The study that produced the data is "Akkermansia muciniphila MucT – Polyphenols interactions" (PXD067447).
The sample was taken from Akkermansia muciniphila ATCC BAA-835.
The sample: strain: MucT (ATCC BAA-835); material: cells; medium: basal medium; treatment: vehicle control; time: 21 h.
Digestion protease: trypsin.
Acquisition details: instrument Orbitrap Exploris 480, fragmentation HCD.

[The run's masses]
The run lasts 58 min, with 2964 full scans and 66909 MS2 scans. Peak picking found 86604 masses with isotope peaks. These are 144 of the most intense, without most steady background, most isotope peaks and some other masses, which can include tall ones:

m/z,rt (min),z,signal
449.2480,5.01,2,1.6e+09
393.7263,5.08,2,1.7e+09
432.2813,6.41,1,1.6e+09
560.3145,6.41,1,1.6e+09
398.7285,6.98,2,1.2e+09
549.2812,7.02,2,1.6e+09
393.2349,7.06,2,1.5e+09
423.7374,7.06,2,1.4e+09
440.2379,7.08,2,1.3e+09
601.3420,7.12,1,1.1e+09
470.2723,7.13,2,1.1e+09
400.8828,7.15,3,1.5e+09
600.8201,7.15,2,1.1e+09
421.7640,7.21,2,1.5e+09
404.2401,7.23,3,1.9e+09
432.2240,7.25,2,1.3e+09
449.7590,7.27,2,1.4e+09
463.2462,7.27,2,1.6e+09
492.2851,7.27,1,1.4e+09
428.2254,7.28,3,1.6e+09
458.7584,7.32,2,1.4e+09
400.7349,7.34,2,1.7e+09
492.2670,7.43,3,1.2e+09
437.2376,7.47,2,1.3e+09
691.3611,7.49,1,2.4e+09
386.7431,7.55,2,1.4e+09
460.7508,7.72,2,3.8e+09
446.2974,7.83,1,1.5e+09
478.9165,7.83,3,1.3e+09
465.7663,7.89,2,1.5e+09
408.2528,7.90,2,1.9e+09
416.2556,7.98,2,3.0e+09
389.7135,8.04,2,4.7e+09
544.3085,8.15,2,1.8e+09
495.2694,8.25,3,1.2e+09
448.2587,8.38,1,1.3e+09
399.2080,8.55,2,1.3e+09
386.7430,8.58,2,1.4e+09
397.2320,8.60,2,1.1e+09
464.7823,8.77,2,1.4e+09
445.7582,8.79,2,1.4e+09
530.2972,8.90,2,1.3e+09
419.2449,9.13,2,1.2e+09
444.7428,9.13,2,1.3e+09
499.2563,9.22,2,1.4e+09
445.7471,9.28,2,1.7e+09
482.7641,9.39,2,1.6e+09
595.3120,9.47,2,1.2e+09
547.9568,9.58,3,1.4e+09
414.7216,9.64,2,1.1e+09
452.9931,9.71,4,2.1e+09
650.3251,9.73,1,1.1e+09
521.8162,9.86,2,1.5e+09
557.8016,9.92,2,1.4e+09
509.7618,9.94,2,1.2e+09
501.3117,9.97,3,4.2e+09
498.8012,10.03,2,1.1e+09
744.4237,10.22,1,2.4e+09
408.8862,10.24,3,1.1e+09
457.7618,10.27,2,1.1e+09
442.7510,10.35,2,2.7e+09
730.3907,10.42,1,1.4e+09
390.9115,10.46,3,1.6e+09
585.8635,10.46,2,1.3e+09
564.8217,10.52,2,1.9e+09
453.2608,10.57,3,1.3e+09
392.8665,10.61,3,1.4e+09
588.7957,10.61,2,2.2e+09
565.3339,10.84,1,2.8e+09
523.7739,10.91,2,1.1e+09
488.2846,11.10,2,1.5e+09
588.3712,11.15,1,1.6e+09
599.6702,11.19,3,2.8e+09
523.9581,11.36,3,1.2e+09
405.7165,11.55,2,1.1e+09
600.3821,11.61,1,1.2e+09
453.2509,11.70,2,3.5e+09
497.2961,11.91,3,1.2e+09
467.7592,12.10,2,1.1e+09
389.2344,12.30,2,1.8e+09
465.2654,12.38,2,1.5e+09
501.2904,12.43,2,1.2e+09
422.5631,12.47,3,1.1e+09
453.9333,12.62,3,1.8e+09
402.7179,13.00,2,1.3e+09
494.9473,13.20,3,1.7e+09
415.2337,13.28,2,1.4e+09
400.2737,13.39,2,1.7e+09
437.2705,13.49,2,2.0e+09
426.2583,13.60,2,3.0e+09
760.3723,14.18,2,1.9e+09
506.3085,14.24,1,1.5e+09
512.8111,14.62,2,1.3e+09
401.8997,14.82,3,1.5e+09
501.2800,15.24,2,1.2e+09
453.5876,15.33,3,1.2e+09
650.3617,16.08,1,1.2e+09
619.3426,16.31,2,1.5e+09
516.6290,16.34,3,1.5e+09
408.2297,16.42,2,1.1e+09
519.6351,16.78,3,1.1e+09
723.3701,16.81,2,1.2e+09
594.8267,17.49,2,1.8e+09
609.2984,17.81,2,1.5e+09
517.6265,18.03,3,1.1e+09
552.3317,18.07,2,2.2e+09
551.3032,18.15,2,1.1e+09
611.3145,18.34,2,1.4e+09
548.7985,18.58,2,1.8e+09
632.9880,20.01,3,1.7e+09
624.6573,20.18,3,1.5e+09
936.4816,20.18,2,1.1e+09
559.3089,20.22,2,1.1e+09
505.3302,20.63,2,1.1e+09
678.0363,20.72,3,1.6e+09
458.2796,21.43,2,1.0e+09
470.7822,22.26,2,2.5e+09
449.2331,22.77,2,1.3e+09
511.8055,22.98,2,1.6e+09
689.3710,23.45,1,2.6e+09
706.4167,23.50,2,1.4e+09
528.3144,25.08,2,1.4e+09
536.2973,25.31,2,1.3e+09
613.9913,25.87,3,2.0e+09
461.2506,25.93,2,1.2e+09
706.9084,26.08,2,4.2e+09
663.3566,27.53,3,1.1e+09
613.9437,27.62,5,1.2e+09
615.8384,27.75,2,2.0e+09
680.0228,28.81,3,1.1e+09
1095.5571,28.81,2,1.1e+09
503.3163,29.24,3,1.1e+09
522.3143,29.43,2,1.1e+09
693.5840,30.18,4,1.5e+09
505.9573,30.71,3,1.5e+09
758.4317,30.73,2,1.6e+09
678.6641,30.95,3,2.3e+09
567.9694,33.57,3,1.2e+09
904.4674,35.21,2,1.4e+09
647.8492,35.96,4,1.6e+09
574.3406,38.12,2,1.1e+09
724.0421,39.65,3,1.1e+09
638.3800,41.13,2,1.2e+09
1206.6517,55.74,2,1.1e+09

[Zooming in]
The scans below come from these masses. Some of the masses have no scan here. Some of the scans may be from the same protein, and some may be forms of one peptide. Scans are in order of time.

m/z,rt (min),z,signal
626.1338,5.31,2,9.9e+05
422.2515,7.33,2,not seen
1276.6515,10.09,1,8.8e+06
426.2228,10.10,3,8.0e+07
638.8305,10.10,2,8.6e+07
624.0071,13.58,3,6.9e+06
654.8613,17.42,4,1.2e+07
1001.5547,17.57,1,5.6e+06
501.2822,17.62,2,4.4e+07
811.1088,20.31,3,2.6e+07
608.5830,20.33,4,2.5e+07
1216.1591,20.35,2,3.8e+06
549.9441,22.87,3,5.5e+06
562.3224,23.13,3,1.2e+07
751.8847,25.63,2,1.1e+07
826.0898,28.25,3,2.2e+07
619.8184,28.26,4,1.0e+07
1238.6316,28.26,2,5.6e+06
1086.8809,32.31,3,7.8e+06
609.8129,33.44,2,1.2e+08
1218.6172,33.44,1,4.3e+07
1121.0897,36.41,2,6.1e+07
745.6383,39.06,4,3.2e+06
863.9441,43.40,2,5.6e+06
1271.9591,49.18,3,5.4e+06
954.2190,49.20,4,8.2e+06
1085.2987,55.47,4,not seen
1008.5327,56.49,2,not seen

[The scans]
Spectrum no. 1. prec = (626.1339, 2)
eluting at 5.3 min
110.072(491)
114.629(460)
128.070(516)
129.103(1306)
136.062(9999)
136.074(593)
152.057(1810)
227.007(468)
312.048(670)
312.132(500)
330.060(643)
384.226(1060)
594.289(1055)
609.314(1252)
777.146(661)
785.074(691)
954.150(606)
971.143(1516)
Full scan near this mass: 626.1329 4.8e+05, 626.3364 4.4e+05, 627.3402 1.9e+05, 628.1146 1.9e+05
Proposed peptide: unassigned

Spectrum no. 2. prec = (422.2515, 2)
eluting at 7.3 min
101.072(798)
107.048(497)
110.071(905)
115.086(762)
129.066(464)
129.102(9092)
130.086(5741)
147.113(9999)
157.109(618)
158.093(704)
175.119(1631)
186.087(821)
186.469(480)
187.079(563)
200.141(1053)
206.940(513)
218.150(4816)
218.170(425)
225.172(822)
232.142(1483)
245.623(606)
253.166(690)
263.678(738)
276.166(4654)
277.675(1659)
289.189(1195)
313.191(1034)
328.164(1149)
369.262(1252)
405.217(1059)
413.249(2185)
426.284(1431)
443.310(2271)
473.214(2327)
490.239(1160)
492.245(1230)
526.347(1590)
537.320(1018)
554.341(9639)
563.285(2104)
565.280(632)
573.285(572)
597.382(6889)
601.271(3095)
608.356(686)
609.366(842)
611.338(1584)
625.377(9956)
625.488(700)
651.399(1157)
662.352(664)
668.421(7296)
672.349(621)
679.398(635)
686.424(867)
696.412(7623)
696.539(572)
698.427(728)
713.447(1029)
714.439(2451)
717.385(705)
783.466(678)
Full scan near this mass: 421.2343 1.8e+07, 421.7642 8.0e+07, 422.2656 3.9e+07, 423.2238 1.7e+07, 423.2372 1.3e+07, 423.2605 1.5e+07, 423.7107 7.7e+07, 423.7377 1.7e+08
Proposed peptide: no confident match

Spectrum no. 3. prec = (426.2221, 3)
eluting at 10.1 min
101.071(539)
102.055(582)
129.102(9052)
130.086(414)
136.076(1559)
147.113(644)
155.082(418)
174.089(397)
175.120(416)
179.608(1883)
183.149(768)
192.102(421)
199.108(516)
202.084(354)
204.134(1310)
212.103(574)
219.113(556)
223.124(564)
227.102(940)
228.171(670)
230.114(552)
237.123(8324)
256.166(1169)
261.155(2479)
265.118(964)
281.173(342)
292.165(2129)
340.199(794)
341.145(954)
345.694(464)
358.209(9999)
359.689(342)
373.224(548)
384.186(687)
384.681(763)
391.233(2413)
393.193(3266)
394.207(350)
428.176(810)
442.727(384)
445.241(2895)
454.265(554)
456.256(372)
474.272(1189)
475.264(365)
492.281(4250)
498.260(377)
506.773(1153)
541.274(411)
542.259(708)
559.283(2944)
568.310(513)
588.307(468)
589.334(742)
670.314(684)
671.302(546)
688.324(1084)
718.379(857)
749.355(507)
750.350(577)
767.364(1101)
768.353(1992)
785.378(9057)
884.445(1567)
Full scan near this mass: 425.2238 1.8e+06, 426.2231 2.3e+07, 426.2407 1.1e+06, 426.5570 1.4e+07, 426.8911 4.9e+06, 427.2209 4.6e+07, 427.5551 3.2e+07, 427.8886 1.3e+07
Proposed peptide: TYKVPENSPGGK, 0.99
Labelled peaks:
* 102.055 = immonium E
* 129.102 = y_1-H2O
* 130.086 = y_1-NH3
* 136.076 = immonium Y
* 147.113 = y_1
* 155.082 = PG internal
* 174.089 = NS-CO internal
* 179.608 = y_4++
* 199.108 = PE-CO internal
* 202.084 = NS internal
* 204.134 = y_2
* 212.103 = PGG internal
* 223.124 = y_5++
* 227.102 = PE internal
* 228.171 = KV internal
* 237.123 = a_2
* 261.155 = y_3
* 265.118 = b_2
* 292.165 = YK internal
* 340.199 = y_4-H2O
* 341.145 = PEN internal
* 358.209 = y_4
* 359.689 = b_6++
* 384.186 = y_8-H2O++
* 384.681 = y_8-NH3++
* 391.233 = YKV internal
* 393.193 = y_8++
* 428.176 = PENS internal
* 442.727 = y_9++
* 445.241 = y_5
* 454.265 = KVPE internal
* 474.272 = b_4-H2O
* 492.281 = b_4
* 498.260 = y_10-NH3++
* 506.773 = y_10++
* 541.274 = y_6-H2O
* 542.259 = y_6-NH3
* 559.283 = y_6
* 588.307 = y_11++
* 589.334 = b_5
* 670.314 = y_7-H2O
* 671.302 = y_7-NH3
* 688.324 = y_7
* 718.379 = b_6
* 767.364 = y_8-H2O
* 768.353 = y_8-NH3
* 785.378 = y_8
* 884.445 = y_9

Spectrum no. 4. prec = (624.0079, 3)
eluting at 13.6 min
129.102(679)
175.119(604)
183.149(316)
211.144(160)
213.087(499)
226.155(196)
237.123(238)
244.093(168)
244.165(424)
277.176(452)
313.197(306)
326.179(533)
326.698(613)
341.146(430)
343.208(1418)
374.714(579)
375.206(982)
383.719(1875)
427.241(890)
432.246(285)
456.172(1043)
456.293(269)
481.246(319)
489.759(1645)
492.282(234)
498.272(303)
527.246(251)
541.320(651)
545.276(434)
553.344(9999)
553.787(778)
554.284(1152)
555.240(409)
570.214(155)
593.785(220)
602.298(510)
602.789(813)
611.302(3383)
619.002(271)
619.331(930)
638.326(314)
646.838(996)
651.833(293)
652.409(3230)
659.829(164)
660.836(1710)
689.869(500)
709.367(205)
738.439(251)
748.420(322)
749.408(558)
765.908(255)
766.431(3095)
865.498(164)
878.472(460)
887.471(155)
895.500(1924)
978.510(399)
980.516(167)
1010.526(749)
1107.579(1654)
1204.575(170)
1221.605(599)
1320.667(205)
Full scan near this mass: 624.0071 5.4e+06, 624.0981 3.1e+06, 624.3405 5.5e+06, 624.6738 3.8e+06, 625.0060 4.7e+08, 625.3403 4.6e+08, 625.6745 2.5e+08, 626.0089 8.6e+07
Proposed peptide: TYKVPENSPGGKGTPIPK, 0.60
Labelled peaks:
* 129.102 = y_1-H2O
* 226.155 = y_2-H2O
* 237.123 = a_2
* 244.165 = y_2
* 375.206 = b_3-H2O
* 492.282 = b_4
* 689.869 = y_14++
Another precursor seems to contribute: VGRNPKNPDQDVPIPAR (3+, m/z 625.01): y_1 175.119, b_3 313.197, y_3 343.208, b_4 427.241, y_4 456.293, y_5 553.344, b_7 766.431, y_8 895.500, b_9 978.510, y_9 1010.526, y_10 1107.579, b_11 1221.605, b_12 1320.667

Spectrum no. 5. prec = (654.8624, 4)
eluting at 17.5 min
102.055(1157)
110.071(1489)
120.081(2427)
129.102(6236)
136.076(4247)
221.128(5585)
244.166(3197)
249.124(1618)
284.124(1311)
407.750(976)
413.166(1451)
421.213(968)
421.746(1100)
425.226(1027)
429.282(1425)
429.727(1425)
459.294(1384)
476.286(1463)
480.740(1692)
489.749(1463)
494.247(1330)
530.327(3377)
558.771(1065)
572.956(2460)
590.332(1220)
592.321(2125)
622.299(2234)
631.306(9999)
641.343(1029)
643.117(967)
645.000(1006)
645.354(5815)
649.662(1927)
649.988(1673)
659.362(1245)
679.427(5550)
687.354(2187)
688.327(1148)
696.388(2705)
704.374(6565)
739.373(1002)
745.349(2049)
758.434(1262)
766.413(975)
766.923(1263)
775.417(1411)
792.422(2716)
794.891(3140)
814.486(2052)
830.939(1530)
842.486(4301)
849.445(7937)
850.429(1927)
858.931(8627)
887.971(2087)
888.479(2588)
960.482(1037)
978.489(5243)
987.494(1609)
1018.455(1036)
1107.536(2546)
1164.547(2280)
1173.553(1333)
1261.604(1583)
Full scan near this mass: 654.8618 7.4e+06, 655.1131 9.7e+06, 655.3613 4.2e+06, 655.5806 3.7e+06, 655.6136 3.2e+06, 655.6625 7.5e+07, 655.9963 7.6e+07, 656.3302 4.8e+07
Proposed peptide: VLRPVNYPQGTPGHGSVVVETPKGK, 0.90
Labelled peaks:
* 102.055 = immonium E
* 110.071 = immonium H
* 129.102 = y_1-H2O
* 136.076 = immonium Y
* 421.746 = b_7++
* 429.282 = y_4
* 530.327 = y_5
* 592.321 = y_18+++
* 659.362 = y_6
* 679.427 = b_6
* 696.388 = y_14++
* 758.434 = y_7
* 766.413 = y_16-H2O++
* 775.417 = y_16++
* 814.486 = a_7
* 830.939 = b_16++
* 842.486 = b_7
* 887.971 = y_18++
* 888.479 = y_18++ isotope
Another precursor seems to contribute: TFKVNNPGEEGFDASKPK (3+, m/z 655.66): y_2 244.166, b_2 249.124, y_4 459.294, b_4 476.286, y_6 645.354, b_6 704.374, y_7 792.422, y_8 849.445, y_9 978.489, y_11 1164.547, b_11 1173.553, y_12 1261.604

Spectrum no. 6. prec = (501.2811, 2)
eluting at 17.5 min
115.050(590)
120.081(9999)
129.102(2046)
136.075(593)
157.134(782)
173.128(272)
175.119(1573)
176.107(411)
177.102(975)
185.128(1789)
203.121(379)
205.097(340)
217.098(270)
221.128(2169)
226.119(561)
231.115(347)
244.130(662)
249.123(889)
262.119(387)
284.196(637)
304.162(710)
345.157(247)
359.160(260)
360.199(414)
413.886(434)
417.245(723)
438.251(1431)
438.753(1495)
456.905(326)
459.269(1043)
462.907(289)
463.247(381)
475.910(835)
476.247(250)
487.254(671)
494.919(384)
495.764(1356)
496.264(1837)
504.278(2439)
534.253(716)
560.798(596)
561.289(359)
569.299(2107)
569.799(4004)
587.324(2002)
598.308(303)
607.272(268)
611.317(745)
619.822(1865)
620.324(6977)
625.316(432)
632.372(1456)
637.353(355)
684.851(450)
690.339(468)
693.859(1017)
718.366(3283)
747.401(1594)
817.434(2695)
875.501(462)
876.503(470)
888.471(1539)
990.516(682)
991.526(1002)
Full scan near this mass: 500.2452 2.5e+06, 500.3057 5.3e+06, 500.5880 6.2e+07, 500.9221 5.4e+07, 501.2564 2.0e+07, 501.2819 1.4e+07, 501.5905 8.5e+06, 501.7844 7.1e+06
Proposed peptide: IAVMQVQGR, 0.99
Labelled peaks:
* 157.134 = a_2
* 175.119 = y_1
* 185.128 = b_2
* 284.196 = b_3
* 360.199 = y_3
* 459.269 = y_4
* 587.324 = y_5
* 718.366 = y_6
* 817.434 = y_7
* 888.471 = y_8
Another precursor seems to contribute: GGFTFDKDKSIER (3+, m/z 500.59): b_2 115.050, b_3 262.119, y_2 304.162, y_3 417.245, y_4 504.278, y_5 632.372, y_6 747.401, y_8 990.516

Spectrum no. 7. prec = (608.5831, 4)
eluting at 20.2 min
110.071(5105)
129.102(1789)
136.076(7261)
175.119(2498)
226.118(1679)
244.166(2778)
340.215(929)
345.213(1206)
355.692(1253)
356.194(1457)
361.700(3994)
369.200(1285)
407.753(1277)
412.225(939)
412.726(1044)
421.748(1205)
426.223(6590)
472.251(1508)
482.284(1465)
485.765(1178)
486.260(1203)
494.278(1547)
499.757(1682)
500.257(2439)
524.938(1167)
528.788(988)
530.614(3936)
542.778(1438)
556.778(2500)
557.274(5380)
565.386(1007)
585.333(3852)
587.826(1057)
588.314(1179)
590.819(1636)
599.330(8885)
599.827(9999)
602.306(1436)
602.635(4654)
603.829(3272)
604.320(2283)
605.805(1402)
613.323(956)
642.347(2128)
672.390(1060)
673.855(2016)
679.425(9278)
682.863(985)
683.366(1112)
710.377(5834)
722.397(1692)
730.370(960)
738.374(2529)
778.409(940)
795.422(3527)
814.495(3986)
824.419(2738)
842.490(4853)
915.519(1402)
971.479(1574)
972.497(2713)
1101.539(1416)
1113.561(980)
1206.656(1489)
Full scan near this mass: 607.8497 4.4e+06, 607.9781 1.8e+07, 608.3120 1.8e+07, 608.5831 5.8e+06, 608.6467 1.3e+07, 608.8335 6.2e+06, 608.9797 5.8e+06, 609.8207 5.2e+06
Relative to scan 5, this peptide measures about 185.12 Da lighter. Shared peaks include scan 5's b_6, b_7 and b_7++. Moved by the same mass, divided by the ion's charge: that scan's y_4 to 244.166 (y_2 here), y_5 to 345.213 (y_3 here), y_14++ to 603.829 (y_12++ here), y_16++ to 682.863 (y_14++ here), y_18++ to 795.422 (y_16++ here).
Proposed peptide: VLRPVNYPQGTPGHGSVVVETPK, 0.90
Labelled peaks:
* 110.071 = immonium H
* 129.102 = y_1-H2O
* 136.076 = immonium Y
* 244.166 = y_2
* 340.215 = b_6++
* 345.213 = y_3
* 421.748 = b_7++
* 530.614 = y_16+++
* 565.386 = b_5
* 603.829 = y_12++
* 604.320 = parent-NH3++++
* 672.390 = y_6
* 673.855 = y_14-H2O++
* 679.425 = b_6
* 682.863 = y_14++
* 683.366 = y_14++ isotope
* 738.374 = y_15-NH3++
* 778.409 = b_15-H2O++
* 795.422 = y_16++
* 814.495 = a_7
* 842.490 = b_7
* 915.519 = y_9
* 1206.656 = y_12
Another precursor seems to contribute: RVSELHEFNPMLGHR (3+, m/z 607.98): y_1 175.119, y_3 369.200, b_4 472.251, y_4 482.284, b_5 585.333, y_5 613.323, y_6 710.377, b_6 722.397, y_7 824.419

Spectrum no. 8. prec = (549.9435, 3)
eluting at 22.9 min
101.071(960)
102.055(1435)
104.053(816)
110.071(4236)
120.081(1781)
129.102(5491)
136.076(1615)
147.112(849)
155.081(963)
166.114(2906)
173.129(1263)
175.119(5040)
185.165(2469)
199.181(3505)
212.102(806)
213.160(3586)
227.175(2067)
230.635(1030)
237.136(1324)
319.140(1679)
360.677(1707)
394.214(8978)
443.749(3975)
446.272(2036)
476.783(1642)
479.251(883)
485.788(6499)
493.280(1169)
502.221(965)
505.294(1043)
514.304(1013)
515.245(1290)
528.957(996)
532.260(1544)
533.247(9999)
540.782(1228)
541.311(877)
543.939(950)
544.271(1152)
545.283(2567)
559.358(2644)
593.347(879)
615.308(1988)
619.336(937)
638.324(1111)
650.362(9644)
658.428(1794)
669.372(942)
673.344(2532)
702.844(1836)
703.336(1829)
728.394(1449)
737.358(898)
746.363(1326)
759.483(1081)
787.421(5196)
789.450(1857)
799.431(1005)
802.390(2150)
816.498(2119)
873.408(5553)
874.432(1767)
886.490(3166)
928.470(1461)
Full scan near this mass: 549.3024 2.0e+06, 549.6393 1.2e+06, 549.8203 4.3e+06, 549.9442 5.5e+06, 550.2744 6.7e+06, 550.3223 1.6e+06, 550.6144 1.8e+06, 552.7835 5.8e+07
Proposed peptide: SREELLAEMEERR, 0.99
Labelled peaks:
* 102.055 = immonium E
* 104.053 = immonium M
* 166.114 = y_2++
* 175.119 = y_1
* 230.635 = y_3++
* 360.677 = y_5++
* 502.221 = b_4
* 543.939 = parent-H2O+++
* 544.271 = parent-NH3+++
* 615.308 = b_5
* 638.324 = y_10++
* 702.844 = y_11++
* 728.394 = b_6
* 737.358 = b_12++
* 799.431 = b_7
* 928.470 = b_8
Another precursor seems to contribute: AGPGGTVIGTLR (2+, m/z 549.82): y_4 446.272, y_5 559.358, y_6 658.428, y_8 816.498

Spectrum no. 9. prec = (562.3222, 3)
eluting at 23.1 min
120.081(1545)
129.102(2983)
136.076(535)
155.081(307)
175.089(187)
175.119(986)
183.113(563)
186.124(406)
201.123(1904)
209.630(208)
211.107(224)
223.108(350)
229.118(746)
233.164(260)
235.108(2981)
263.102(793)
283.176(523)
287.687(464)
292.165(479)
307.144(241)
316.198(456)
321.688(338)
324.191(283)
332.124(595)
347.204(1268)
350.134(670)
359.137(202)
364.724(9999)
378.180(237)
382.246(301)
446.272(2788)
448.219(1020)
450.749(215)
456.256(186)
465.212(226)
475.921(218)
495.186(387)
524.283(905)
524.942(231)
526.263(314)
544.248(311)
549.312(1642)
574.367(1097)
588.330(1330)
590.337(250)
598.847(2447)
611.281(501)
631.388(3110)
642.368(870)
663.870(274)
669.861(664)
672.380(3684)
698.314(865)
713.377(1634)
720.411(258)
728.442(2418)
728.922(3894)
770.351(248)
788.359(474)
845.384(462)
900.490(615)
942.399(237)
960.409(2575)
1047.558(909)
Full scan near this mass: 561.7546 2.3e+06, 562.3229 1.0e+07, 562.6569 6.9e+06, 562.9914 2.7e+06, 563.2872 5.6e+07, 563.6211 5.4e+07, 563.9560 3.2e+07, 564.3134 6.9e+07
Proposed peptide: EVLFVGRLEPNQKR, 0.90
Labelled peaks:
* 120.081 = immonium F
* 175.119 = y_1
* 201.123 = a_2
* 211.107 = b_2-H2O
* 229.118 = b_2
* 321.688 = y_5++
* 324.191 = b_3-H2O
* 456.256 = GRLE internal
* 549.312 = y_9++
* 590.337 = y_10-NH3++
* 598.847 = y_10++
* 642.368 = y_5
* 663.870 = y_11-NH3++
* 672.380 = y_11++
* 720.411 = y_12-NH3++
* 728.922 = y_12++
Another precursor seems to contribute: DFSYKFGDPGKVTAR (3+, m/z 563.29): b_2 263.102, y_3 347.204, b_3 350.134, y_4 446.272, y_5 574.367, y_6 631.388, y_7 728.442, b_6 788.359, b_7 845.384, y_9 900.490, b_8 960.409, y_10 1047.558

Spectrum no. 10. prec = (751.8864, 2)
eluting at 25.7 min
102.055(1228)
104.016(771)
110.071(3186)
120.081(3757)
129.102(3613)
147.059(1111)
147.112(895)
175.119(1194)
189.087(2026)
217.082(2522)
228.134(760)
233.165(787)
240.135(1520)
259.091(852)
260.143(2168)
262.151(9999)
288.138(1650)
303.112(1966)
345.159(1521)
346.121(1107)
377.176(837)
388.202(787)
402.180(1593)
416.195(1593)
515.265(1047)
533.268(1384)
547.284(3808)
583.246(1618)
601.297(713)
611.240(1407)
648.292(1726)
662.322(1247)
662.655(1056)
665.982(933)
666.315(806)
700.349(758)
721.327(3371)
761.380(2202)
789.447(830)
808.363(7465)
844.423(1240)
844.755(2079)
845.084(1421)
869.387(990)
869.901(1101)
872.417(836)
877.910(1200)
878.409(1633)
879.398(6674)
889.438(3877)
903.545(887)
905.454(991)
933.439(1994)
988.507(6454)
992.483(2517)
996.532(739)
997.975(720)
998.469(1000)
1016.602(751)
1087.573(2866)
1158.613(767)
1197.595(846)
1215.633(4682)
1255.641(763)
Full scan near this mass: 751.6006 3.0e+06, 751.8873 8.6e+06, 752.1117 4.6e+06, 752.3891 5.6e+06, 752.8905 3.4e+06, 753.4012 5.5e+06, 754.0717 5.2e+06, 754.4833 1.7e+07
Proposed peptide: LC[+71.0371]GAVVQIDEATGR, 0.75
Labelled peaks:
* 102.055 = immonium E
* 175.119 = y_1
* 228.134 = GAV internal
* 260.143 = a_2
* 288.138 = b_2
* 303.112 = C[+71.0371]GA internal
* 345.159 = b_3
* 388.202 = a_4
* 402.180 = C[+71.0371]GAV internal
* 416.195 = b_4
* 515.265 = b_5
* 533.268 = y_5
* 648.292 = y_6
* 761.380 = y_7
* 872.417 = y_8-NH3
* 889.438 = y_8
* 988.507 = y_9
* 1087.573 = y_10
* 1158.613 = y_11
* 1215.633 = y_12

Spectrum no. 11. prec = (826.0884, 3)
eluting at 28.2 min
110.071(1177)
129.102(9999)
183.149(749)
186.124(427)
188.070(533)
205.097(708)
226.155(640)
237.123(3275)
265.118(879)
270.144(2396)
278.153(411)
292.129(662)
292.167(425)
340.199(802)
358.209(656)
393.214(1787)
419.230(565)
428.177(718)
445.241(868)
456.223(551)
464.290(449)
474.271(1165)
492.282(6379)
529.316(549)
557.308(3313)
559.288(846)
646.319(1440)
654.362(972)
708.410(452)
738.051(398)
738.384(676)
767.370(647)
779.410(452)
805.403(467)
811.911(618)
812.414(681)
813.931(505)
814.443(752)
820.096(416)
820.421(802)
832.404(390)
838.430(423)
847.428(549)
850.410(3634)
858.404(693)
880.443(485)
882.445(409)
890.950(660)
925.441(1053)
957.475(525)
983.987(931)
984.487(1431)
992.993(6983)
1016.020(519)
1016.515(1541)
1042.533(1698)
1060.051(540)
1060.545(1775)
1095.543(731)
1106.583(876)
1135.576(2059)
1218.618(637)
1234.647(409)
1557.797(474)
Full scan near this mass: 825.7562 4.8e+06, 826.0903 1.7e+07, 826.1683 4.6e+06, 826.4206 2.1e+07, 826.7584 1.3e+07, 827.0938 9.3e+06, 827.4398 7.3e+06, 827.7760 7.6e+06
Relative to scan 3, the neutral mass is about 1199.60 Da heavier. Recurring here: that scan's b_2 and b_4. Shifted by that mass, divided by the ion's charge: scan 3's y_4 to 1557.797 (y_15 here), y_4++ to 779.410 (y_15++ here), y_8++ to 992.993 (y_19++ here), y_9++ to 1042.533 (y_20++ here), y_10++ to 1106.583 (y_21++ here).
Proposed peptide: TYKVPENSPGGKGTPIPKFDASW, 0.99
Labelled peaks:
* 186.124 = GK internal
* 205.097 = y_1
* 226.155 = PK internal
* 237.123 = a_2
* 265.118 = b_2
* 292.129 = y_2
* 292.167 = YK internal
* 340.199 = PGGK internal
* 393.214 = b_3
* 428.177 = PENS internal
* 464.290 = a_4
* 474.271 = b_4-H2O
* 492.282 = b_4
* 559.288 = PKFDA internal
* 646.319 = PKFDAS internal
* 738.051 = y_21+++
* 738.384 = y_21+++ isotope
* 779.410 = y_15++
* 813.931 = b_16++
* 820.096 = parent-H2O+++
* 820.421 = parent-NH3+++
* 850.410 = y_7
* 983.987 = y_19-H2O++
* 984.487 = y_19-NH3++
* 992.993 = y_19++
* 1016.515 = b_9
* 1042.533 = y_20++
* 1060.545 = y_9
* 1106.583 = y_21++
* 1218.618 = y_11
* 1557.797 = y_15

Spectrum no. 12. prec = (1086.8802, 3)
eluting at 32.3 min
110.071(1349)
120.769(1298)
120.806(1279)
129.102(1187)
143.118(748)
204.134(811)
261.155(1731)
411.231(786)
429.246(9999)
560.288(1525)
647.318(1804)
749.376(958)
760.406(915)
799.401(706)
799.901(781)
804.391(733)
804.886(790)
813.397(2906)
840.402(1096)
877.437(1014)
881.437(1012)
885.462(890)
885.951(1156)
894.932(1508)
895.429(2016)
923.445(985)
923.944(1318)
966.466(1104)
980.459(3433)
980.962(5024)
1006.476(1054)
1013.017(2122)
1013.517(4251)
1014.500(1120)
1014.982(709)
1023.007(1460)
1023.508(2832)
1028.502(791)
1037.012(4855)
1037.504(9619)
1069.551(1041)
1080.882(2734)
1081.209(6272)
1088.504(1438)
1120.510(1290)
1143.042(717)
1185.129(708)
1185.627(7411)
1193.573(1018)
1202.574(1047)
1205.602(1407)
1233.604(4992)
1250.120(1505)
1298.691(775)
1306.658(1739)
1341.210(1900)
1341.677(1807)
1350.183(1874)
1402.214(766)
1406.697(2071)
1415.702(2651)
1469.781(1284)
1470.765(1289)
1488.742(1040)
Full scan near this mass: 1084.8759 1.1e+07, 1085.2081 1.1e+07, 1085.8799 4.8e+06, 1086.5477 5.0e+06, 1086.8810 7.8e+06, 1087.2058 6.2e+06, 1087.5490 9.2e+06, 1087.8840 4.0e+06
Proposed peptide: none found
A peptide near this m/z would explain some peaks: RFMQSVQENLPGTHYGNLPGGTLLSMPAGGK (3+, m/z 1086.55): y_2 204.134, y_3 261.155, y_5 429.246, y_6 560.288, y_7 647.318, b_6 749.376, y_8 760.406, b_7 877.437, b_8 1006.476, y_13 1185.627, b_10 1233.604, y_16 1469.781

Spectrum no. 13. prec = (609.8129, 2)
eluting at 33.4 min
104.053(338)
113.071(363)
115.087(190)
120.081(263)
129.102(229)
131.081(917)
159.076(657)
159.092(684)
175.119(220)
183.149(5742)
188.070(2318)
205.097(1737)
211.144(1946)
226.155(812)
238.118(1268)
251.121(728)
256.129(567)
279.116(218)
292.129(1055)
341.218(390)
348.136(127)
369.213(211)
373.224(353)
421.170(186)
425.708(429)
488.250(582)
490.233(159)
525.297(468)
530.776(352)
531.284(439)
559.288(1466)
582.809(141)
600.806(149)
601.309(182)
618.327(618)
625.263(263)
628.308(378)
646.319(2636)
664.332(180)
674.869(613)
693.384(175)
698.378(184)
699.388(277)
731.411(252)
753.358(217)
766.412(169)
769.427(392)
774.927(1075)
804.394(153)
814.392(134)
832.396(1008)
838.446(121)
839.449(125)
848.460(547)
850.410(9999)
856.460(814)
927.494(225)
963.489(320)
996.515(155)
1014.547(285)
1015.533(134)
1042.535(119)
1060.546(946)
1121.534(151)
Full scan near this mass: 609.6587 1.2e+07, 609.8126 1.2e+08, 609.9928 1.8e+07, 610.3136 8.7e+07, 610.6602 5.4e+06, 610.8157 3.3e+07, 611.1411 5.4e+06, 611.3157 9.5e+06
Compared with scan 11, the neutral mass is about 1257.63 Da lighter. Shared peaks include scan 11's y_1, y_2, y_7 and y_9.
Proposed peptide: GTPIPKFDASW, 0.99
Labelled peaks:
* 120.081 = immonium F
* 131.081 = a_2
* 159.076 = b_2
* 159.092 = immonium W
* 183.149 = PI-CO internal
* 205.097 = y_1
* 211.144 = PI internal
* 226.155 = PK internal
* 238.118 = b_3-H2O
* 256.129 = b_3
* 292.129 = y_2
* 341.218 = a_4
* 369.213 = b_4
* 373.224 = PKF internal
* 421.170 = FDAS internal
* 425.708 = y_7++
* 488.250 = PKFD internal
* 530.776 = y_9++
* 559.288 = PKFDA internal
* 600.806 = parent-H2O++
* 601.309 = parent-H2O++ isotope
* 625.263 = y_5
* 646.319 = PKFDAS internal
* 753.358 = y_6
* 832.396 = y_7-H2O
* 838.446 = b_8-H2O
* 839.449 = b_8-H2O isotope
* 850.410 = y_7
* 856.460 = b_8
* 927.494 = b_9
* 963.489 = y_8
* 996.515 = b_10-H2O
* 1042.535 = y_9-H2O
* 1060.546 = y_9

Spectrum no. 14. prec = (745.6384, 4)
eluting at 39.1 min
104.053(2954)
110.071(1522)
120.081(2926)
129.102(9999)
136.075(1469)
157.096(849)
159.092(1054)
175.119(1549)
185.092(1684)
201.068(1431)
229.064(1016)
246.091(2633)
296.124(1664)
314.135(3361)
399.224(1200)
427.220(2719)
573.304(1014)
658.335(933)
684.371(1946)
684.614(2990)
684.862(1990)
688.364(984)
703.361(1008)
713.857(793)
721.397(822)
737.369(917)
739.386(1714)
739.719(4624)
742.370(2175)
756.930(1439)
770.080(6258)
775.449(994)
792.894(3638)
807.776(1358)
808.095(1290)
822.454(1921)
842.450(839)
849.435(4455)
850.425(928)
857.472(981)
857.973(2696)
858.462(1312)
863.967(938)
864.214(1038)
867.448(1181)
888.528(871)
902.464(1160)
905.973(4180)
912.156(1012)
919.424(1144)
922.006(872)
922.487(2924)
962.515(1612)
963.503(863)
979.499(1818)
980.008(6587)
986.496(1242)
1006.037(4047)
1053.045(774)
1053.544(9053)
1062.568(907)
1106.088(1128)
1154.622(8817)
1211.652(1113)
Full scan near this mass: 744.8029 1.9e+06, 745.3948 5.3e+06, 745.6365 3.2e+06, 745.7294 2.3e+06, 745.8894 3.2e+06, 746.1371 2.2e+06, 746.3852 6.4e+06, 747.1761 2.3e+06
Proposed peptide: MNPSELPSISIILTGHNEESSIRDAIR, 0.99
Labelled peaks:
* 104.053 = immonium M
* 110.071 = immonium H
* 175.119 = y_1
* 229.064 = b_2-NH3
* 246.091 = b_2
* 296.124 = PSE-H2O internal
* 314.135 = PSE internal
* 427.220 = PSEL internal
* 713.857 = y_12++
* 742.370 = y_13++
* 770.080 = y_21+++
* 792.894 = y_14++
* 807.776 = y_22+++
* 849.435 = y_15++
* 905.973 = y_16++
* 912.156 = y_25+++
* 962.515 = y_17++
* 1006.037 = y_18++
* 1062.568 = y_19++
* 1106.088 = y_20++
* 1154.622 = y_21++

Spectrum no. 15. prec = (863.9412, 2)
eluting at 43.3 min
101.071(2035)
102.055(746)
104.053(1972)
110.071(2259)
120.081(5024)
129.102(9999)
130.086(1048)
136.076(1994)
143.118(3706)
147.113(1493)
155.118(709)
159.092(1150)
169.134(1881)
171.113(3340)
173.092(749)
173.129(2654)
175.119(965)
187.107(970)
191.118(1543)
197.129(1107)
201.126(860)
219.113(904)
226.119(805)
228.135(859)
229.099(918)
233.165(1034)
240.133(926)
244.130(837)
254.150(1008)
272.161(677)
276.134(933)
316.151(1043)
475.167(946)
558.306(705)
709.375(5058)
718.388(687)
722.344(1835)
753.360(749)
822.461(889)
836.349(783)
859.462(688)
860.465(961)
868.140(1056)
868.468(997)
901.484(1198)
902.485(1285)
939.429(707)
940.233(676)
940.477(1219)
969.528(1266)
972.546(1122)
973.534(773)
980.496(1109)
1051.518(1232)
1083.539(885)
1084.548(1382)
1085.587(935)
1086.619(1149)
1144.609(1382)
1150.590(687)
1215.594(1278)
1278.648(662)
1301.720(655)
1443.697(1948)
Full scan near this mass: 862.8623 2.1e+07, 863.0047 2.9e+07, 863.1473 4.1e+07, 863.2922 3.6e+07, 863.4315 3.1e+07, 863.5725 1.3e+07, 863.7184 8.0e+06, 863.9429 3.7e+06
Proposed peptide: K[+42.0106]TGTFLGFDQRSEAK, 0.75
Labelled peaks:
* 101.071 = immonium Q
* 102.055 = immonium E
* 120.081 = immonium F
* 129.102 = y_1-H2O
* 130.086 = y_1-NH3
* 143.118 = a_1
* 147.113 = y_1
* 201.126 = y_2-NH3
* 254.150 = b_2-H2O
* 272.161 = b_2
* 718.388 = y_6
* 980.496 = y_8
* 1150.590 = y_10

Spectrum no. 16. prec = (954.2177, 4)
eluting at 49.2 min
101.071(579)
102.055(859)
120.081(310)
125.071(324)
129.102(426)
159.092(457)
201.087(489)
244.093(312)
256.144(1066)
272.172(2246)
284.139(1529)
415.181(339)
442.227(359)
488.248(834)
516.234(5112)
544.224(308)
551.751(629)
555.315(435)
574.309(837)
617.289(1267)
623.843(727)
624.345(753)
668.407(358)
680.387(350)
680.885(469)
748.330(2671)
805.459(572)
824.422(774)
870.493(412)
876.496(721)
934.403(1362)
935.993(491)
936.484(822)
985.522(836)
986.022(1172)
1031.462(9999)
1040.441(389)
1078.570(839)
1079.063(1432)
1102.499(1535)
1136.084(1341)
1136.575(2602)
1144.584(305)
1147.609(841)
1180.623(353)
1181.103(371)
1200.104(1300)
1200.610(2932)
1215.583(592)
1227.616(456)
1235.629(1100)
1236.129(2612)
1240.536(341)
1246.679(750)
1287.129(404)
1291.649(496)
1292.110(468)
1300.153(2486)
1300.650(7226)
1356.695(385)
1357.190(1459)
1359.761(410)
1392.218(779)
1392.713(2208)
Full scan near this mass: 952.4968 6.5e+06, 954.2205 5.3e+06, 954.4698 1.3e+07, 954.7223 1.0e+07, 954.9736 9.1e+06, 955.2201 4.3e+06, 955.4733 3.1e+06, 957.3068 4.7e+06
Proposed peptide: LAQELLHAGVDVITTGDHVWDQAELAPWMESEPR, 0.99
Labelled peaks:
* 101.071 = immonium Q
* 102.055 = immonium E
* 159.092 = immonium W
* 201.087 = AE internal
* 244.093 = DQ internal
* 256.144 = PW-CO internal
* 272.172 = y_2
* 284.139 = PW internal
* 415.181 = PWM internal
* 442.227 = b_4
* 488.248 = y_4
* 516.234 = y_8++
* 544.224 = PWME internal
* 551.751 = y_9++
* 555.315 = b_5
* 574.309 = b_11++
* 617.289 = y_5
* 623.843 = b_12++
* 624.345 = b_12++ isotope
* 668.407 = b_6
* 680.387 = b_13++
* 680.885 = b_13++ isotope
* 748.330 = y_6
* 805.459 = b_7
* 876.496 = b_8
* 934.403 = y_7
* 935.993 = b_18++
* 985.522 = b_19++
* 986.022 = b_19++ isotope
* 1031.462 = y_8
* 1078.570 = b_20++
* 1079.063 = b_20++ isotope
* 1102.499 = y_9
* 1136.084 = b_21++
* 1147.609 = b_11
* 1200.104 = b_22++
* 1200.610 = b_22++ isotope
* 1215.583 = y_10
* 1235.629 = b_23++
* 1236.129 = b_23++ isotope
* 1246.679 = b_12
* 1300.153 = b_24++
* 1300.650 = b_24++ isotope
* 1356.695 = b_25++
* 1359.761 = b_13
* 1392.218 = b_26++
* 1392.713 = b_26++ isotope

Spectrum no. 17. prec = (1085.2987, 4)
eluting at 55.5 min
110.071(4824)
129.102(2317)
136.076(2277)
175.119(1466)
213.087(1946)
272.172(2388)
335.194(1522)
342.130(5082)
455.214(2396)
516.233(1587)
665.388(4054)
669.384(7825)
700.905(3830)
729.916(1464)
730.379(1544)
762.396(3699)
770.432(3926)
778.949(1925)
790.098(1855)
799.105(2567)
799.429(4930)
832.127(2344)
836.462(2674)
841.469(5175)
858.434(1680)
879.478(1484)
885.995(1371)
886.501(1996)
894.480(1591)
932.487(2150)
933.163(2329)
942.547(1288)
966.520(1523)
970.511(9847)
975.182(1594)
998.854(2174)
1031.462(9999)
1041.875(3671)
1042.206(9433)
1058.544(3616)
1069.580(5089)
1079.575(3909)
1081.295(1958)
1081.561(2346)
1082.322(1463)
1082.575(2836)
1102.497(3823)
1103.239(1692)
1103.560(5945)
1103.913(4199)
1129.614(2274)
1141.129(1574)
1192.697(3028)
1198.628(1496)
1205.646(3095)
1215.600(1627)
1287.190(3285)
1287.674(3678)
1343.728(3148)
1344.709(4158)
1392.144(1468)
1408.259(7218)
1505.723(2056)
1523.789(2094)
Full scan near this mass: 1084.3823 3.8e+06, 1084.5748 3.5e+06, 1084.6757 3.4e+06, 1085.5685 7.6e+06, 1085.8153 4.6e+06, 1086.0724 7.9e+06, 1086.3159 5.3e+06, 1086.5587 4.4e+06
Against scan 16, the neutral mass is about 524.32 Da heavier. The peaks in common include scan 16's y_2, y_8, y_8++, y_9 and y_10. Moved by the same mass, divided by the ion's charge: that scan's b_11++ to 836.462 (b_16++ here), b_12++ to 885.995 (b_17++ here), b_13++ to 942.547 (b_18++ here).
Proposed peptide: GITPRLAQELLHAGVDVITTGDHVWDQAELAPWMESEPR, 0.99
Labelled peaks:
* 110.071 = immonium H
* 175.119 = y_1
* 272.172 = y_2
* 516.233 = y_8++
* 665.388 = b_12++
* 700.905 = b_13++
* 770.432 = b_15-NH3++
* 778.949 = b_15++
* 799.105 = b_23+++
* 832.127 = b_24+++
* 836.462 = b_16++
* 885.995 = b_17++
* 886.501 = b_17++ isotope
* 932.487 = b_26+++
* 942.547 = b_18++
* 966.520 = b_9
* 975.182 = b_27+++
* 998.854 = b_28+++
* 1031.462 = y_8
* 1041.875 = b_29+++
* 1042.206 = b_29+++ isotope
* 1079.575 = b_30+++
* 1102.497 = y_9
* 1103.239 = b_31+++
* 1129.614 = b_22++
* 1192.697 = b_11
* 1215.600 = y_10

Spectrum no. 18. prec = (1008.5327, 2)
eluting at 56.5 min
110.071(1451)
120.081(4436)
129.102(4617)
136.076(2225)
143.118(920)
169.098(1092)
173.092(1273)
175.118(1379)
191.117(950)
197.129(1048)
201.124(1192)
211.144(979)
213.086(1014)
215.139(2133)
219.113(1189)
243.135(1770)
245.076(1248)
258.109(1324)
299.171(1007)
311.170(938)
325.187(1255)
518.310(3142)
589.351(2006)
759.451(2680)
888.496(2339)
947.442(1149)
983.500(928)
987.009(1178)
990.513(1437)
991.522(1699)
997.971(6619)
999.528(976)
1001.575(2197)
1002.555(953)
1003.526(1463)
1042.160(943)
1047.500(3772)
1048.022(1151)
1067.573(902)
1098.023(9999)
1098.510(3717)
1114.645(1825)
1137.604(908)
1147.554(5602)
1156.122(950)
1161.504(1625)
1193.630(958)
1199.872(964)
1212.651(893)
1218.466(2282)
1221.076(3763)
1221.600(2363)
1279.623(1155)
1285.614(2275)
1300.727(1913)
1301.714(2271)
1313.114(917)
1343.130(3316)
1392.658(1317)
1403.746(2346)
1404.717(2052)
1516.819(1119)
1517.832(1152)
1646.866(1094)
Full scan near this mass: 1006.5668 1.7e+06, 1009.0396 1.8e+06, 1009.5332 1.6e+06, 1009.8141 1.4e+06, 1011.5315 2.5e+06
Proposed peptide: EAGLELCGELLEGLAPVFR, 0.99
Labelled peaks:
* 120.081 = immonium F
* 173.092 = a_2
* 175.118 = y_1
* 258.109 = b_3
* 518.310 = y_4
* 589.351 = y_5
* 759.451 = y_7
* 888.496 = y_8
* 999.528 = parent-H2O++
* 1001.575 = y_9
* 1114.645 = y_10
* 1300.727 = y_12
* 1403.746 = y_13
* 1516.819 = y_14
* 1517.832 = y_14 isotope

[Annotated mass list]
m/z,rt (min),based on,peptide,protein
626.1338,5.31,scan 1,unknown,-
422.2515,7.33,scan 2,unknown,-
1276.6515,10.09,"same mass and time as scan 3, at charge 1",TYKVPENSPGGK,Sulfatase (B2UR15)
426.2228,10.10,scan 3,TYKVPENSPGGK,Sulfatase (B2UR15)
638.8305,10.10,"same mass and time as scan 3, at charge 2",TYKVPENSPGGK,Sulfatase (B2UR15)
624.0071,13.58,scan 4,TYKVPENSPGGKGTPIPK (uncertain),"Sulfatase (B2UR15), if the peptide is right"
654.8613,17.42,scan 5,VLRPVNYPQGTPGHGSVVVETPKGK,Metallophosphoesterase (B2ULC8)
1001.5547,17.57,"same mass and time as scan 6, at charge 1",IAVMQVQGR,Metallophosphoesterase (B2ULC8)
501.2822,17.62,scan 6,IAVMQVQGR,Metallophosphoesterase (B2ULC8)
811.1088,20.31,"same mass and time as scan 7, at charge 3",VLRPVNYPQGTPGHGSVVVETPK,Metallophosphoesterase (B2ULC8)
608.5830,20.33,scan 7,VLRPVNYPQGTPGHGSVVVETPK,Metallophosphoesterase (B2ULC8)
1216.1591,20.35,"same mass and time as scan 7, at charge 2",VLRPVNYPQGTPGHGSVVVETPK,Metallophosphoesterase (B2ULC8)
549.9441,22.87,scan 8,SREELLAEMEERR,Glycosyl transferase family 2 (B2UPJ2)
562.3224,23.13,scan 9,EVLFVGRLEPNQKR,Glycosyl transferase group 1 (B2UPM1)
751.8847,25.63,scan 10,LC[+71.0371]GAVVQIDEATGR (uncertain),"Metallophosphoesterase (B2ULC8), if the peptide is right"
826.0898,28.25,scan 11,TYKVPENSPGGKGTPIPKFDASW,Sulfatase (B2UR15)
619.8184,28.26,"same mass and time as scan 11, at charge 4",TYKVPENSPGGKGTPIPKFDASW,Sulfatase (B2UR15)
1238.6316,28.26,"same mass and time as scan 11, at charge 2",TYKVPENSPGGKGTPIPKFDASW,Sulfatase (B2UR15)
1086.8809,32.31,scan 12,unknown,-
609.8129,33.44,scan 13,GTPIPKFDASW,Sulfatase (B2UR15)
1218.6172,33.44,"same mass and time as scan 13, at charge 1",GTPIPKFDASW,Sulfatase (B2UR15)
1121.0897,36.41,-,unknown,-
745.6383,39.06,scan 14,MNPSELPSISIILTGHNEESSIRDAIR,Glycosyl transferase family 2 (B2UPJ2)
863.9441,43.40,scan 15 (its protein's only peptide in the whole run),K[+42.0106]TGTFLGFDQRSEAK (uncertain),"Glycosyl transferases group 1 (A0A6N2UYY7), if the peptide is right (rests on one peptide)"
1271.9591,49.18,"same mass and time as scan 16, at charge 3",LAQELLHAGVDVITTGDHVWDQAELAPWMESEPR,Metallophosphoesterase (B2ULC8)
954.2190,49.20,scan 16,LAQELLHAGVDVITTGDHVWDQAELAPWMESEPR,Metallophosphoesterase (B2ULC8)
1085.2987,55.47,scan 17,GITPRLAQELLHAGVDVITTGDHVWDQAELAPWMESEPR,Metallophosphoesterase (B2ULC8)
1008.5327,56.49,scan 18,EAGLELCGELLEGLAPVFR,Glycosyl transferase family 2 (B2UPJ2)

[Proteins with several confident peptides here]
- Scans 3, 11 and 13: 3 peptides of Sulfatase (Amuc_1074, B2UR15). These scans cover residues 530-552 of its 552 residues. Scan 4 may belong here too.
- Scans 5, 6, 7, 16 and 17: 5 peptides of Metallophosphoesterase (Amuc_0072, B2ULC8). These scans cover residues 47-119 of its 267 residues. Scan 10 may belong here too.
- Scans 8, 14 and 18: 3 peptides of Glycosyl transferase family 2 (Amuc_0632, B2UPJ2). These scans cover residues 1-27 and 258-289 of its 354 residues.